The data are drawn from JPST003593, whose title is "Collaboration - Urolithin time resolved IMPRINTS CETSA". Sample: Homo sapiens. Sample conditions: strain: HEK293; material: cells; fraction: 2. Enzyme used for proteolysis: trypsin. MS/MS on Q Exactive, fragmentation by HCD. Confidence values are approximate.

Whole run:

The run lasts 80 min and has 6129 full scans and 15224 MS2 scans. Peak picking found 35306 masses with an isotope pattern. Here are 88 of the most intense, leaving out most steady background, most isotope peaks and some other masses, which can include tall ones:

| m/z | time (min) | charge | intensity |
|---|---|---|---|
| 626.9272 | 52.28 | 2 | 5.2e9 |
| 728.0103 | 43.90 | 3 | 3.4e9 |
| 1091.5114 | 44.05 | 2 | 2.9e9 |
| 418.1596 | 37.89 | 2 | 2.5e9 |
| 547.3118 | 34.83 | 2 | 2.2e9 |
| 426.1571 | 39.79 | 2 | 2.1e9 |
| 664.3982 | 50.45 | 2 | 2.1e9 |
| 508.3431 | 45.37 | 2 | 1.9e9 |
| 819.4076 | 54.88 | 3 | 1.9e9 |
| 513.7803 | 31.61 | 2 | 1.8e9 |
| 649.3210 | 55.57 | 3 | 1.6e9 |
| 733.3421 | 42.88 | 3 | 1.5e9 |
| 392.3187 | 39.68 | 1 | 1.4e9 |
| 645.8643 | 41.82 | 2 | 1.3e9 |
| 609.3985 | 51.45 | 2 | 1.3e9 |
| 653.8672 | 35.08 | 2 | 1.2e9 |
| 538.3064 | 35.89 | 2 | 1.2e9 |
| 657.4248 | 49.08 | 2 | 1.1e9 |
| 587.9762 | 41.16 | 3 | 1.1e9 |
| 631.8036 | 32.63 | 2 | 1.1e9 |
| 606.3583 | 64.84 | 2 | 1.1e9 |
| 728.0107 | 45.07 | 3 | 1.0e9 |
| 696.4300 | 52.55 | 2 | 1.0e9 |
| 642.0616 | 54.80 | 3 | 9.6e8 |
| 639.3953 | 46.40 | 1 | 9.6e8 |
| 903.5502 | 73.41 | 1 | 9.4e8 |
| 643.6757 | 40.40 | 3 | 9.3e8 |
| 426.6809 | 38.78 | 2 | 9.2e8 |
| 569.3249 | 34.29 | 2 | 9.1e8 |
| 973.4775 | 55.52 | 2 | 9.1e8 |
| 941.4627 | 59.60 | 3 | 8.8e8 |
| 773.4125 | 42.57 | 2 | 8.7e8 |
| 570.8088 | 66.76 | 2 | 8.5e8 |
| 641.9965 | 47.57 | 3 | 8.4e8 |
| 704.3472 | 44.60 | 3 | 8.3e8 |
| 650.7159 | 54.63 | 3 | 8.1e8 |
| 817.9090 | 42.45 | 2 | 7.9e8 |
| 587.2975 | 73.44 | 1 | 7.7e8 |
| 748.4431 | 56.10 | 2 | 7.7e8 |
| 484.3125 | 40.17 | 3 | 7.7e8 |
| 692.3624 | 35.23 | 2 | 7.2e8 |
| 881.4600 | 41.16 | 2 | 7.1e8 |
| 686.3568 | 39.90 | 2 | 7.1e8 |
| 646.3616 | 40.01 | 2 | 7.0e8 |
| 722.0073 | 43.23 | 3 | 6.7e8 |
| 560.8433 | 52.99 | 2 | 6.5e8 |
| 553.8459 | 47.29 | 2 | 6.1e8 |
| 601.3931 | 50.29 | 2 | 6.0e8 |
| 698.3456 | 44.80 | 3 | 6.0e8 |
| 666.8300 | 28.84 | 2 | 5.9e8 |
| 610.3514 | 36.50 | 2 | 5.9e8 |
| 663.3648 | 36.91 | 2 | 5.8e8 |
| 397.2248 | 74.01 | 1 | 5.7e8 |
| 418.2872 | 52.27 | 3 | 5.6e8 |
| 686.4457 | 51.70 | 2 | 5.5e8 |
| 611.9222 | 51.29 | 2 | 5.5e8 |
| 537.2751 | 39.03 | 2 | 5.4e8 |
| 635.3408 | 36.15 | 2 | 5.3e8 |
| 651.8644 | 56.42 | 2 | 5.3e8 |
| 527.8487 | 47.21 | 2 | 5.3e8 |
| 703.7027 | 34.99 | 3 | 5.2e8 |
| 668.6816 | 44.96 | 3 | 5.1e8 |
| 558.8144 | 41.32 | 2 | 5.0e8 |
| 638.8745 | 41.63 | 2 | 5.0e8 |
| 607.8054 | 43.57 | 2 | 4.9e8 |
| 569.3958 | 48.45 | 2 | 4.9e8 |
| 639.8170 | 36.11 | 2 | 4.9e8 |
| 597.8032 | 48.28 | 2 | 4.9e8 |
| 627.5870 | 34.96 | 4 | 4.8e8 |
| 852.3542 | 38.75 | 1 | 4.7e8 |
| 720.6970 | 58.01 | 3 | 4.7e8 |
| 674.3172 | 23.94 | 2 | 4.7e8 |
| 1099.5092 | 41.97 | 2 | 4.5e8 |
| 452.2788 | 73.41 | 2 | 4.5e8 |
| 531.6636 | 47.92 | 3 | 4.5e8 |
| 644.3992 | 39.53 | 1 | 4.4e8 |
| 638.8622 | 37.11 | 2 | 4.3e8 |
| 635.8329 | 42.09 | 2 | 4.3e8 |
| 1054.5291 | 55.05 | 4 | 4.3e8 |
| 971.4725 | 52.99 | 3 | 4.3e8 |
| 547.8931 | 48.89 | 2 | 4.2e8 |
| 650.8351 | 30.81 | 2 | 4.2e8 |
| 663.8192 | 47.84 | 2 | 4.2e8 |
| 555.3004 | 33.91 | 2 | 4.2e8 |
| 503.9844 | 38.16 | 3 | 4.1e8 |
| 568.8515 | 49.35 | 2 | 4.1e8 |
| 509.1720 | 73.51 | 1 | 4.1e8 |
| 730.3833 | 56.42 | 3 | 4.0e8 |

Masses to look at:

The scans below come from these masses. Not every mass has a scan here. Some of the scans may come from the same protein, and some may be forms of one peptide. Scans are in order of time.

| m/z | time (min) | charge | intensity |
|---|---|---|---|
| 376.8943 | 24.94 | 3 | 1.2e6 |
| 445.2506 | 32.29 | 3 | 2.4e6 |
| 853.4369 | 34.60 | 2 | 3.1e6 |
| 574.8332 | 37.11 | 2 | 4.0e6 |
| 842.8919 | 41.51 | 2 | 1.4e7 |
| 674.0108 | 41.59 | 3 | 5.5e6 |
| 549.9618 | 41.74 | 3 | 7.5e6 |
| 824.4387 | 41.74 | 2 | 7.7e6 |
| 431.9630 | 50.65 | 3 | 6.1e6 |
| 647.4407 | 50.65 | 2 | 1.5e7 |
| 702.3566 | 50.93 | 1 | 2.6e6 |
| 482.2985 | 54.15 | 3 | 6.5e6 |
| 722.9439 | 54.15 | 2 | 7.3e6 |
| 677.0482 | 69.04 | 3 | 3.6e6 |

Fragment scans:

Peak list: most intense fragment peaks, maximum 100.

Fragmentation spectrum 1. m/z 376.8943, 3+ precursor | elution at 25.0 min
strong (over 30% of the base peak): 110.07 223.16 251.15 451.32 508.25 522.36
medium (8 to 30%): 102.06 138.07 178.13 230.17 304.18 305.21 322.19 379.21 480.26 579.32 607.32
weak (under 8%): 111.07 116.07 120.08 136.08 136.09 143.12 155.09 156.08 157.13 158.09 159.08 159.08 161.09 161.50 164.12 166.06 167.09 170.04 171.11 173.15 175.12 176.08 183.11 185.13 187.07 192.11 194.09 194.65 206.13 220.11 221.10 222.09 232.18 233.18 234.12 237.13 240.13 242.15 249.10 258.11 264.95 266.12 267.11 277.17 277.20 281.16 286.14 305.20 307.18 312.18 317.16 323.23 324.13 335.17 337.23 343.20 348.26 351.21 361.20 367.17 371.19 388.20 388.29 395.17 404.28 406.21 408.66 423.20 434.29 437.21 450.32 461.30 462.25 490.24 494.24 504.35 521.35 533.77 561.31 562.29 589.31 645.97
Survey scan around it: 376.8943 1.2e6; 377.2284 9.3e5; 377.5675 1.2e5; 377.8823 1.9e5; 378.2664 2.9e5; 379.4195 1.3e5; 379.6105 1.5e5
Candidate peptides:
1. HLAGEVAK(+304.21) | almost certain, 99%
Peak labels: {"y1": 451.32, "y2": 522.36, "b2": 251.15, "b3": 322.19, "b4": 379.21, "b5": 508.25, "b6": 607.32, "y1-NH3": 434.29, "y2-H2O": 504.35, "b3-H2O": 304.18, "b4-H2O": 361.20, "b5-H2O": 490.24, "b6-H2O": 589.31, "a2": 223.16, "a4": 351.21, "a5": 480.26, "a6": 579.32, "int(VA-CO)": 143.12, "int(LA-CO)": 157.13, "int(GE-CO)": 159.08, "int(VA)": 171.11, "int(LA)": 185.13, "int(GE)": 187.07, "int(LAG)": 242.15, "int(AGE)": 258.11, "int(GEV)": 286.14, "int(LAGE)": 371.19, "immonium E": 102.06, "immonium H": 110.07, "cleaved tag": 305.21}

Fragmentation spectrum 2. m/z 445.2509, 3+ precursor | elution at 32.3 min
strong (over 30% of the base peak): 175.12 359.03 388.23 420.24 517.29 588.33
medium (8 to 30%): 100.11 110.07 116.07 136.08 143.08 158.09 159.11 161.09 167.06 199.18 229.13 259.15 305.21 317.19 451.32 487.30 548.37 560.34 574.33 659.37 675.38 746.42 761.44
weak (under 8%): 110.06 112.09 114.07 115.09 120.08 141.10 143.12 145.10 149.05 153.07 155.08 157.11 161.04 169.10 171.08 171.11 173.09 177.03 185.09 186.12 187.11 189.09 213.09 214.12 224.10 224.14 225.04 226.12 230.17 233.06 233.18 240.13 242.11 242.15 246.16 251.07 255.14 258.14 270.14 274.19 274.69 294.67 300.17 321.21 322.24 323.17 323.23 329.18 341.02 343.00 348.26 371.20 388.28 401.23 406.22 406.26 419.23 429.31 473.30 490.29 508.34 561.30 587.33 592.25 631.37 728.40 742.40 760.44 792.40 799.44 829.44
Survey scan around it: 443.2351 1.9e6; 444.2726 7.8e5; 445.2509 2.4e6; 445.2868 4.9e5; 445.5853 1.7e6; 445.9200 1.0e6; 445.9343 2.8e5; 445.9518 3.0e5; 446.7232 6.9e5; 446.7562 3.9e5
Candidate peptides:
1. (+304.21)-DPAATSVAAAR | almost certain, 99%
Peak labels: {"y1": 175.12, "y2": 246.16, "y3": 317.19, "y4": 388.23, "y5": 487.30, "y6": 574.33, "y7": 675.38, "y8": 746.42, "b1": 420.24, "b2": 517.29, "b3": 588.33, "b4": 659.37, "y1-H2O": 157.11, "y1-NH3": 158.09, "y2-NH3": 229.13, "y3-NH3": 300.17, "y4-NH3": 371.20, "y8-H2O": 728.40, "y9-H2O": 799.44, "b5-H2O": 742.40, "b6-H2O": 829.44, "a3": 560.34, "a4": 631.37, "int(AA-CO)": 115.09, "int(PA-CO)": 141.10, "int(AA)": 143.08, "int(VA-CO)": 143.12, "int(AT-CO)": 145.10, "int(AT-H2O)": 155.08, "int(SV-CO)": 159.11, "int(TS-CO)": 161.09, "int(PA)": 169.10, "int(TS-H2O)": 171.08, "int(VA)": 171.11, "int(AT)": 173.09, "int(SV)": 187.11, "int(TS)": 189.09, "int(AAA)": 214.12, "int(PAA)": 240.13, "int(VAA)": 242.15, "int(SVA)": 258.14, "int(SVAA)": 329.18, "immonium R-NH3": 112.09, "cleaved tag": 305.21}

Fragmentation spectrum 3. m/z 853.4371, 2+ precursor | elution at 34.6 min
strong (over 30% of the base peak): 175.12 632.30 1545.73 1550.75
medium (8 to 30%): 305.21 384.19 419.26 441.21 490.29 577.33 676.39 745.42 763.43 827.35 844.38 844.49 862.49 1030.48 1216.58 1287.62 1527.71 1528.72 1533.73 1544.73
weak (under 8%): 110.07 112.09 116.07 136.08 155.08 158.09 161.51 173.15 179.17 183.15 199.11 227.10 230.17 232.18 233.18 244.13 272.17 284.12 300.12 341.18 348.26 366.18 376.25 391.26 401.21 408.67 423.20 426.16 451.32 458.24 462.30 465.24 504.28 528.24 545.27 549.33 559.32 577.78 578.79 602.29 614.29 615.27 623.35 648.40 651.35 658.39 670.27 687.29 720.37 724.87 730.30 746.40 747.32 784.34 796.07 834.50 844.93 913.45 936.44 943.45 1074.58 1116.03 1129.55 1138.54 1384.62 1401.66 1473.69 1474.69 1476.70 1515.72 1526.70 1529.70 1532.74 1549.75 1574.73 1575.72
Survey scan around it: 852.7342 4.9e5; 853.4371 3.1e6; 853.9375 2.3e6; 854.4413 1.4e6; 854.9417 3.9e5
Candidate peptides:
1. (+304.21)-NASVSVPDSSGPER | almost certain, 99%
Peak labels: {"y1": 175.12, "y3": 401.21, "y4": 458.24, "y5": 545.27, "y6": 632.30, "y7": 747.32, "y8": 844.38, "y9": 943.45, "y10": 1030.48, "y11": 1129.55, "y12": 1216.58, "y13": 1287.62, "b1": 419.26, "b2": 490.29, "b3": 577.33, "b4": 676.39, "b5": 763.43, "b6": 862.49, "b8": 1074.58, "y1-NH3": 158.09, "y3-NH3": 384.19, "y4-NH3": 441.21, "y5-NH3": 528.24, "y6-H2O": 614.29, "y6-NH3": 615.27, "y7-NH3": 730.30, "y8-NH3": 827.35, "b3-H2O": 559.32, "b4-H2O": 658.39, "b5-H2O": 745.42, "b5-NH3": 746.40, "b6-H2O": 844.49, "a1": 391.26, "a2": 462.30, "a3": 549.33, "a4": 648.40, "a6": 834.50, "precursor-NH3(2+)": 844.93, "int(GP)": 155.08, "int(PE-CO)": 199.11, "int(PE)": 227.10, "int(GPE)": 284.12, "int(PDS)": 300.12, "immonium R-NH3": 112.09, "cleaved tag": 305.21}

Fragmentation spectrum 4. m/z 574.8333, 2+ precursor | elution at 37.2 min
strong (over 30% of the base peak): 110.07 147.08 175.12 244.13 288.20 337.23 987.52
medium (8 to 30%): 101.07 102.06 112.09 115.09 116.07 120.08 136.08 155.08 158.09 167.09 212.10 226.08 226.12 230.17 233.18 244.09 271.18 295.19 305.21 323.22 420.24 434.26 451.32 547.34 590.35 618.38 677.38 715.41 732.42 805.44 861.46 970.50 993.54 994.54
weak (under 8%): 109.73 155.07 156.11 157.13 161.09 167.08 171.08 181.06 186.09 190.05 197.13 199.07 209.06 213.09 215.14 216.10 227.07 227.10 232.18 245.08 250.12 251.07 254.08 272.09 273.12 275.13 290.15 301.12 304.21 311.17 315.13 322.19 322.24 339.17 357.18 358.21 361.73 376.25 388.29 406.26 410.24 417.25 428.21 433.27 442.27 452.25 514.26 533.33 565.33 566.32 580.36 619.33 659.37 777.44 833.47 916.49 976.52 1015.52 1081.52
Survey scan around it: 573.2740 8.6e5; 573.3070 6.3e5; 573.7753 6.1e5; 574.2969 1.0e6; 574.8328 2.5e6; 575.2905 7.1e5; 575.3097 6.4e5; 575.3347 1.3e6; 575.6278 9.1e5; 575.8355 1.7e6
Candidate peptides:
1. (+304.21)-ELANEIR | highly likely, 85%
2. (+304.21)-ELANELR | less likely, 10%
These differ only by I and L, which have the same mass.
Peak labels, assuming the first: {"y1": 175.12, "y2": 288.20, "y3": 417.25, "y6": 715.41, "y6(2+)": 358.21, "b1": 434.26, "b2": 547.34, "b3": 618.38, "b4": 732.42, "b5": 861.46, "y1-NH3": 158.09, "y2-NH3": 271.18, "y4-NH3": 514.26, "a1": 406.26, "a5": 833.47, "precursor-NH3(2+)": 566.32, "int(ANE)": 315.13, "int(NEI-H2O)": 339.17, "int(NEI)": 357.18, "int(LANE)": 428.21, "immonium E": 102.06, "immonium R-NH3": 112.09, "cleaved tag": 305.21}

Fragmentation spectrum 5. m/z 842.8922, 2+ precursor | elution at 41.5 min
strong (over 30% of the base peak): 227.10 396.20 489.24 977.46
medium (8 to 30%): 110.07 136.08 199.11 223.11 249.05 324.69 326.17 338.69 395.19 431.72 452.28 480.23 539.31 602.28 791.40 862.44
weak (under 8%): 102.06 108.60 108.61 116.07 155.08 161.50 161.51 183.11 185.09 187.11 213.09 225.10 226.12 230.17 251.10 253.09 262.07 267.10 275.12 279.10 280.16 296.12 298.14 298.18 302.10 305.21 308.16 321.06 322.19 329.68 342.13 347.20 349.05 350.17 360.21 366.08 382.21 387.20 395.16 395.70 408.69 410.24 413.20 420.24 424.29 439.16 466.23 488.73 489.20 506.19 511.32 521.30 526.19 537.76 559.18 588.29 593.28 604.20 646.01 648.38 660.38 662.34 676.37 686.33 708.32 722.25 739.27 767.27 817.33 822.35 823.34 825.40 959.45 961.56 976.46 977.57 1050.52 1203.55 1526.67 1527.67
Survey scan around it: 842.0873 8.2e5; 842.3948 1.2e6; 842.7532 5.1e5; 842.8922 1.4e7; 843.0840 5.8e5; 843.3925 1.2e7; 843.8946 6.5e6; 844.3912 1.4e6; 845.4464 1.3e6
Candidate peptides:
1. (+304.21)-FSHDADPEVSYN | almost certain, 99%
Peak labels: {"y2": 296.12, "y6": 708.32, "y7": 823.34, "b1": 452.28, "b2": 539.31, "b3": 676.37, "b4": 791.40, "b5": 862.44, "b6": 977.46, "b6(2+)": 489.24, "b7(2+)": 537.76, "b8": 1203.55, "b8(2+)": 602.28, "y2-NH3": 279.10, "b2-H2O": 521.30, "b6-H2O": 959.45, "b6-H2O(2+)": 480.23, "b8-H2O(2+)": 593.28, "b10-H2O(2+)": 686.33, "a1": 424.29, "a2": 511.32, "a3": 648.38, "int(DP-CO)": 185.09, "int(VS)": 187.11, "int(PE-CO)": 199.11, "int(DP)": 213.09, "int(SY-CO)": 223.11, "int(SH)": 225.10, "int(PE)": 227.10, "int(SY)": 251.10, "int(HD)": 253.09, "int(DAD)": 302.10, "int(PEV-H2O)": 308.16, "int(PEV)": 326.17, "int(DPE)": 342.13, "int(VSY)": 350.17, "int(PEVS)": 413.20, "int(HDAD)": 439.16, "immonium E": 102.06, "immonium H": 110.07, "immonium Y": 136.08, "cleaved tag": 305.21}

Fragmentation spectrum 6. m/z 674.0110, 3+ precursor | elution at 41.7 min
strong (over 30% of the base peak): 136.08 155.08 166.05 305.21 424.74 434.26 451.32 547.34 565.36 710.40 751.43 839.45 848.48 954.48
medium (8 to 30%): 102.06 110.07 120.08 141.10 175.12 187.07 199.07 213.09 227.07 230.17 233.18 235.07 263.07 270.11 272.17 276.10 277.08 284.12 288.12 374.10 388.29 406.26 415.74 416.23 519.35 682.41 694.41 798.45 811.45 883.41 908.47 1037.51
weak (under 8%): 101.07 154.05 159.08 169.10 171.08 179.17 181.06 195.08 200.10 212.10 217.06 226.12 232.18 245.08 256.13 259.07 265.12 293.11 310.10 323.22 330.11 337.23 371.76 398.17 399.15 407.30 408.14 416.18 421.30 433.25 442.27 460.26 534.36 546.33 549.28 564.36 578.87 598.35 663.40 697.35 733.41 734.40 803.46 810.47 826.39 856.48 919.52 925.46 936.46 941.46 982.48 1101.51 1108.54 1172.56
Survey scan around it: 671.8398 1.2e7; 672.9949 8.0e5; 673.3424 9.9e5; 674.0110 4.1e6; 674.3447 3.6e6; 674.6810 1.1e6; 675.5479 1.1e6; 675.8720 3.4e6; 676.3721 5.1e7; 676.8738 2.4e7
Candidate peptides:
1. (+304.21)-EIYEN(+0.98)M(+15.99)APGENK(+304.21) | almost certain, 99%
Peak labels: {"y1": 451.32, "y2": 565.36, "y3": 694.41, "y4": 751.43, "y5": 848.48, "y5(2+)": 424.74, "y6": 919.52, "y6(2+)": 460.26, "b1": 434.26, "b2": 547.34, "b3": 710.40, "b4": 839.45, "b5": 954.48, "b6": 1101.51, "y4-H2O": 733.41, "y4-NH3": 734.40, "y5-H2O(2+)": 415.74, "y5-NH3(2+)": 416.23, "b5-H2O": 936.46, "b6-CH4SO": 1037.51, "b7-CH4SO": 1108.54, "a1": 406.26, "a2": 519.35, "a3": 682.41, "a4": 811.45, "int(AP-CO)": 141.10, "int(PG)": 155.08, "int(GE-CO)": 159.08, "int(AP)": 169.10, "int(GE)": 187.07, "int(APG)": 226.12, "int(EN(+0.98)-H2O)": 227.07, "int(N(+0.98)M(+15.99)-CO)": 235.07, "int(EN(+0.98))": 245.08, "int(N(+0.98)M(+15.99))": 263.07, "int(YE-CO)": 265.12, "int(PGE)": 284.12, "int(YE)": 293.11, "int(PGEN)": 398.17, "int(YEN(+0.98))": 408.14, "immonium E": 102.06, "immonium Y": 136.08, "cleaved tag": 305.21}

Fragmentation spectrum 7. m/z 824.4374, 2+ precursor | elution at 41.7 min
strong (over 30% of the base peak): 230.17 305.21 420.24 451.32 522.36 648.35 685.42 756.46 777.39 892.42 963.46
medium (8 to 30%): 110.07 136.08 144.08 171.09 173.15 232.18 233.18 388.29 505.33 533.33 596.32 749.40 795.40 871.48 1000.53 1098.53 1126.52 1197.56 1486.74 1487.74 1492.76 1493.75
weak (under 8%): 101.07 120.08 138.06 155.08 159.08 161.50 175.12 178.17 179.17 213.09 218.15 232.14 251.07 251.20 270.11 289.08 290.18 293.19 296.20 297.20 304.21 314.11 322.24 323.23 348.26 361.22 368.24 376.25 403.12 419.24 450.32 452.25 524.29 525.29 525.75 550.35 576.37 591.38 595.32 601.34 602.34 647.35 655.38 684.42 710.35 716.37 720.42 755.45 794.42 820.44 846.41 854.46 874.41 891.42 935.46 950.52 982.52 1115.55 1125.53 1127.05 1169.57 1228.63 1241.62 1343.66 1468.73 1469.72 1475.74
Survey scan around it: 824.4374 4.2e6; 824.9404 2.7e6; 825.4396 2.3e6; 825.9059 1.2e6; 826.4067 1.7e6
Candidate peptides:
1. (+304.21)-DIDEN(+0.98)AYAK(+304.21) | almost certain, 99%
Peak labels: {"y1": 451.32, "y2": 522.36, "y3": 685.42, "y4": 756.46, "y5": 871.48, "y6": 1000.53, "y7": 1115.55, "y8": 1228.63, "b1": 420.24, "b2": 533.33, "b3": 648.35, "b4": 777.39, "b5": 892.42, "b6": 963.46, "b7": 1126.52, "b8": 1197.56, "y5-NH3": 854.46, "y6-H2O": 982.52, "y7-NH3": 1098.53, "b5-H2O": 874.41, "a2": 505.33, "a4": 749.40, "a6": 935.46, "a8": 1169.57, "immonium Y": 136.08, "cleaved tag": 305.21}

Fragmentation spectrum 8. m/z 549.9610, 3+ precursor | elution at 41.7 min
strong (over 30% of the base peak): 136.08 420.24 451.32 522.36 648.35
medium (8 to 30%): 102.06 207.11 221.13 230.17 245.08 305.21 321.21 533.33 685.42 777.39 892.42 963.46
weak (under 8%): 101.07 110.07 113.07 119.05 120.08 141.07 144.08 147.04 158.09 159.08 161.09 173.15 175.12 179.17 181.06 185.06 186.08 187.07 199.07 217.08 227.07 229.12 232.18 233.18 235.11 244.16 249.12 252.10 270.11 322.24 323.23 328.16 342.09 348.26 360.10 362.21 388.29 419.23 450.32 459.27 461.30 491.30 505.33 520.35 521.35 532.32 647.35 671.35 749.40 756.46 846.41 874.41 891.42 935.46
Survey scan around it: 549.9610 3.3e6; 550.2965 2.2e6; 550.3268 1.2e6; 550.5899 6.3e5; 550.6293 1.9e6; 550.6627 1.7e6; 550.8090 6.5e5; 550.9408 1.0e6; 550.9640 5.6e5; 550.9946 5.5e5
Same neutral mass as scan 7, at another charge and at about the same time. Recurring here: scan 7's b3, b4, b5, b6, y1, y2, y3 and y4.
Candidate peptides:
1. (+304.21)-DIDEN(+0.98)AYAK(+304.21) | almost certain, 99%
Peak labels: {"y1": 451.32, "y2": 522.36, "y3": 685.42, "y4": 756.46, "b1": 420.24, "b2": 533.33, "b3": 648.35, "b4": 777.39, "b5": 892.42, "b6": 963.46, "b5-H2O": 874.41, "a2": 505.33, "a4": 749.40, "a6": 935.46, "int(N(+0.98)A-CO)": 159.08, "int(N(+0.98)A)": 187.07, "int(AY-CO)": 207.11, "int(DE-CO)": 217.08, "int(DE-H2O)": 227.07, "int(ID)": 229.12, "int(AY)": 235.11, "int(DE)": 245.08, "int(DEN(+0.98)-H2O)": 342.09, "int(DEN(+0.98))": 360.10, "immonium E": 102.06, "immonium Y": 136.08, "cleaved tag": 305.21}

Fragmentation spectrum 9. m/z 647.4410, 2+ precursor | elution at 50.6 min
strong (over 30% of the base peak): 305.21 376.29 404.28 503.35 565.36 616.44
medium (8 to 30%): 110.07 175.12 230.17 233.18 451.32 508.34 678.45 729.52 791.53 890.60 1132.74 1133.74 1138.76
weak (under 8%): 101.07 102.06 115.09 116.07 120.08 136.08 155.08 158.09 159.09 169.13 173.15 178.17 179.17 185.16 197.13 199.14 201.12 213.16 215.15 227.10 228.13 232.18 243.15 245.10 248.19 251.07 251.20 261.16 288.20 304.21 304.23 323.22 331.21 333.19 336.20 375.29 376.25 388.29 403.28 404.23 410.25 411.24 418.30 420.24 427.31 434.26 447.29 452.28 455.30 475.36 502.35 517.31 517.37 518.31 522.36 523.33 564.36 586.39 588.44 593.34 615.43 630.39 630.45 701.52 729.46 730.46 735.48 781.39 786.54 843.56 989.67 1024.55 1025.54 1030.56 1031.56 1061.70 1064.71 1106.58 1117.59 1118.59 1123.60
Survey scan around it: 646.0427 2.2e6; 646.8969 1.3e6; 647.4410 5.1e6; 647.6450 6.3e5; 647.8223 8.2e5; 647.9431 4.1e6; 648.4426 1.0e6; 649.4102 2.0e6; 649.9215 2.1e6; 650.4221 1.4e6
Candidate peptides:
1. (+304.21)-VVLIGGK(+304.21) | almost certain, 99%
Peak labels: {"y1": 451.32, "y2": 508.34, "y3": 565.36, "y4": 678.45, "y5": 791.53, "y6": 890.60, "b1": 404.28, "b2": 503.35, "b3": 616.44, "b4": 729.52, "b5": 786.54, "b6": 843.56, "a1": 376.29, "a2": 475.36, "a3": 588.44, "a4": 701.52, "int(VL-CO)": 185.16, "int(VL)": 213.16, "int(IGG)": 228.13, "cleaved tag": 305.21}

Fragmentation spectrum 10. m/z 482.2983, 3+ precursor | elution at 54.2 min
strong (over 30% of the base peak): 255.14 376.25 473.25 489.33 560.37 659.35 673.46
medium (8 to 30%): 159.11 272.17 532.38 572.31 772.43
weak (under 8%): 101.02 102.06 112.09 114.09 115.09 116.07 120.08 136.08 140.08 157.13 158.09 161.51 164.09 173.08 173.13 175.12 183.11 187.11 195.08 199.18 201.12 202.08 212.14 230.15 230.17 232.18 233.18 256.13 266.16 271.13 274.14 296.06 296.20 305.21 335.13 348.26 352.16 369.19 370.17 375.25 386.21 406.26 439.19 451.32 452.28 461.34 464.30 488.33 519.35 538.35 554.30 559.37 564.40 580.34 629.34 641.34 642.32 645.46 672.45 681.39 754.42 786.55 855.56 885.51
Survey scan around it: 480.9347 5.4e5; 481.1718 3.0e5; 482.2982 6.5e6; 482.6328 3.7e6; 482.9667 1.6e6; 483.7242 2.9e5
Candidate peptides:
1. (+304.21)-ALALISVSNPR | almost certain, 99%
Peak labels: {"y1": 175.12, "y2": 272.17, "y3": 386.21, "y4": 473.25, "y5": 572.31, "y6": 659.35, "y7": 772.43, "y8": 885.51, "b1": 376.25, "b2": 489.33, "b3": 560.37, "b4": 673.46, "b5": 786.55, "y1-NH3": 158.09, "y2-NH3": 255.14, "y3-NH3": 369.19, "y5-H2O": 554.30, "y6-H2O": 641.34, "y6-NH3": 642.32, "y7-H2O": 754.42, "b6-H2O": 855.56, "a1": 348.26, "a2": 461.34, "a3": 532.38, "a4": 645.46, "int(SV-CO)": 159.11, "int(IS-CO)": 173.13, "int(IS-H2O)": 183.11, "int(SV)": 187.11, "int(IS)": 201.12, "int(SN)": 202.08, "int(SVS-H2O)": 256.13, "int(SVS)": 274.14, "immonium R-NH3": 112.09, "cleaved tag": 305.21}

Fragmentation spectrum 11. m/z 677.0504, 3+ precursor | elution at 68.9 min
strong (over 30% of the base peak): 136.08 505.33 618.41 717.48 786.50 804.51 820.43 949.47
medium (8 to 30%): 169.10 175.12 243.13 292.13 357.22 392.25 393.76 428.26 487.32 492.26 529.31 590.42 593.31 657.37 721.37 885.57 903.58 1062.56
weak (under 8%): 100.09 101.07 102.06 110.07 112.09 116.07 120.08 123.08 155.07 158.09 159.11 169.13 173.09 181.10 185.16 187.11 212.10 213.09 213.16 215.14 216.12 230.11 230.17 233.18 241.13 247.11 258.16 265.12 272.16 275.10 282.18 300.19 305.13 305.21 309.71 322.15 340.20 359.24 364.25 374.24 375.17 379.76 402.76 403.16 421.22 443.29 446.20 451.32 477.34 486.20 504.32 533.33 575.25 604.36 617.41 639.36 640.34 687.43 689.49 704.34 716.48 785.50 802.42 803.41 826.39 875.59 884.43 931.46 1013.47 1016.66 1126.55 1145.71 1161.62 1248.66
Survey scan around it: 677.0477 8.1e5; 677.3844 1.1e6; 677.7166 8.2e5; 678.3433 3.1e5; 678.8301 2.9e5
Candidate peptides:
1. (+304.21)-SLLVSVLEYQTAVM(+15.99)R | almost certain, 99%
Peak labels: {"y1": 175.12, "y2": 322.15, "y3": 421.22, "y4": 492.26, "y5": 593.31, "y6": 721.37, "y7": 884.43, "y8": 1013.47, "y9": 1126.55, "b1": 392.25, "b2": 505.33, "b3": 618.41, "b4": 717.48, "b5": 804.51, "b6": 903.58, "b7": 1016.66, "b8": 1145.71, "y1-NH3": 158.09, "y2-CH4SO": 258.16, "y2-NH3": 305.13, "y3-CH4SO": 357.22, "y4-CH4SO": 428.26, "y5-CH4SO": 529.31, "y6-CH4SO": 657.37, "y6-NH3": 704.34, "y7-CH4SO": 820.43, "y8-CH4SO": 949.47, "y9-CH4SO": 1062.56, "y10-CH4SO": 1161.62, "y11-CH4SO": 1248.66, "b2-H2O": 487.32, "b5-H2O": 786.50, "b6-H2O": 885.57, "a1": 364.25, "a2": 477.34, "a3": 590.42, "a4": 689.49, "a6": 875.59, "int(VS-CO)": 159.11, "int(VS-H2O)": 169.10, "int(TA)": 173.09, "int(LV-CO)": 185.16, "int(VS)": 187.11, "int(QT-H2O)": 212.10, "int(LV)": 213.16, "int(LE-CO)": 215.14, "int(QT)": 230.11, "int(LE)": 243.13, "int(TAV)": 272.16, "int(LVS-H2O)": 282.18, "int(YQ)": 292.13, "int(LVS)": 300.19, "immonium Q": 101.07, "immonium E": 102.06, "immonium R-NH3": 112.09, "immonium Y": 136.08, "cleaved tag": 305.21}

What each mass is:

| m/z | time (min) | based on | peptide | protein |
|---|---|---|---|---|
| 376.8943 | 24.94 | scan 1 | HLAGEVAK(+304.21) | PSMD2 |
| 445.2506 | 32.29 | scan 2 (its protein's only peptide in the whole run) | (+304.21)-DPAATSVAAAR | UBE2C (rests on one peptide) |
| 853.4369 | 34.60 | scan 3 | (+304.21)-NASVSVPDSSGPER | HNRNPK |
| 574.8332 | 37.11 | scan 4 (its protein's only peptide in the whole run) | (+304.21)-ELANEIR | ARHGAP35 (or a close relative) (rests on one peptide) |
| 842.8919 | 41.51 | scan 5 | (+304.21)-FSHDADPEVSYN | PSMD2 |
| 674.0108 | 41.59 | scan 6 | (+304.21)-EIYEN(+0.98)M(+15.99)APGENK(+304.21) | PSMD2 |
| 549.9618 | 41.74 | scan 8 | (+304.21)-DIDEN(+0.98)AYAK(+304.21) | PSMD2 |
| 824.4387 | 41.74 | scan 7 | (+304.21)-DIDEN(+0.98)AYAK(+304.21) | PSMD2 |
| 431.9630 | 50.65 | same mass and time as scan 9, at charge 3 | (+304.21)-VVLIGGK(+304.21) | HNRNPK |
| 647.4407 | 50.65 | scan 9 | (+304.21)-VVLIGGK(+304.21) | HNRNPK |
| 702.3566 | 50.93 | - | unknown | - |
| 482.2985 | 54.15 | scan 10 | (+304.21)-ALALISVSNPR | PSMD2 |
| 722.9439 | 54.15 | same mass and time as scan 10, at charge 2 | (+304.21)-ALALISVSNPR | PSMD2 |
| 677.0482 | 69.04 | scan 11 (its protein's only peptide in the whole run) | (+304.21)-SLLVSVLEYQTAVM(+15.99)R | COPB2 (rests on one peptide) |

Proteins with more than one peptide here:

- Scans 1, 5, 6, 7, 8 and 10: 5 peptides of 26S proteasome non-ATPase regulatory subunit 2 (PSMD2, Q13200). These scans cover residues 108-119, 161-168, 220-228, 693-703 and 713-724 of its 908 residues.
- Scans 3 and 9: 2 peptides of Heterogeneous nuclear ribonucleoprotein K (HNRNPK, P61978). These scans cover residues 73-86 and 192-198 of its 463 residues.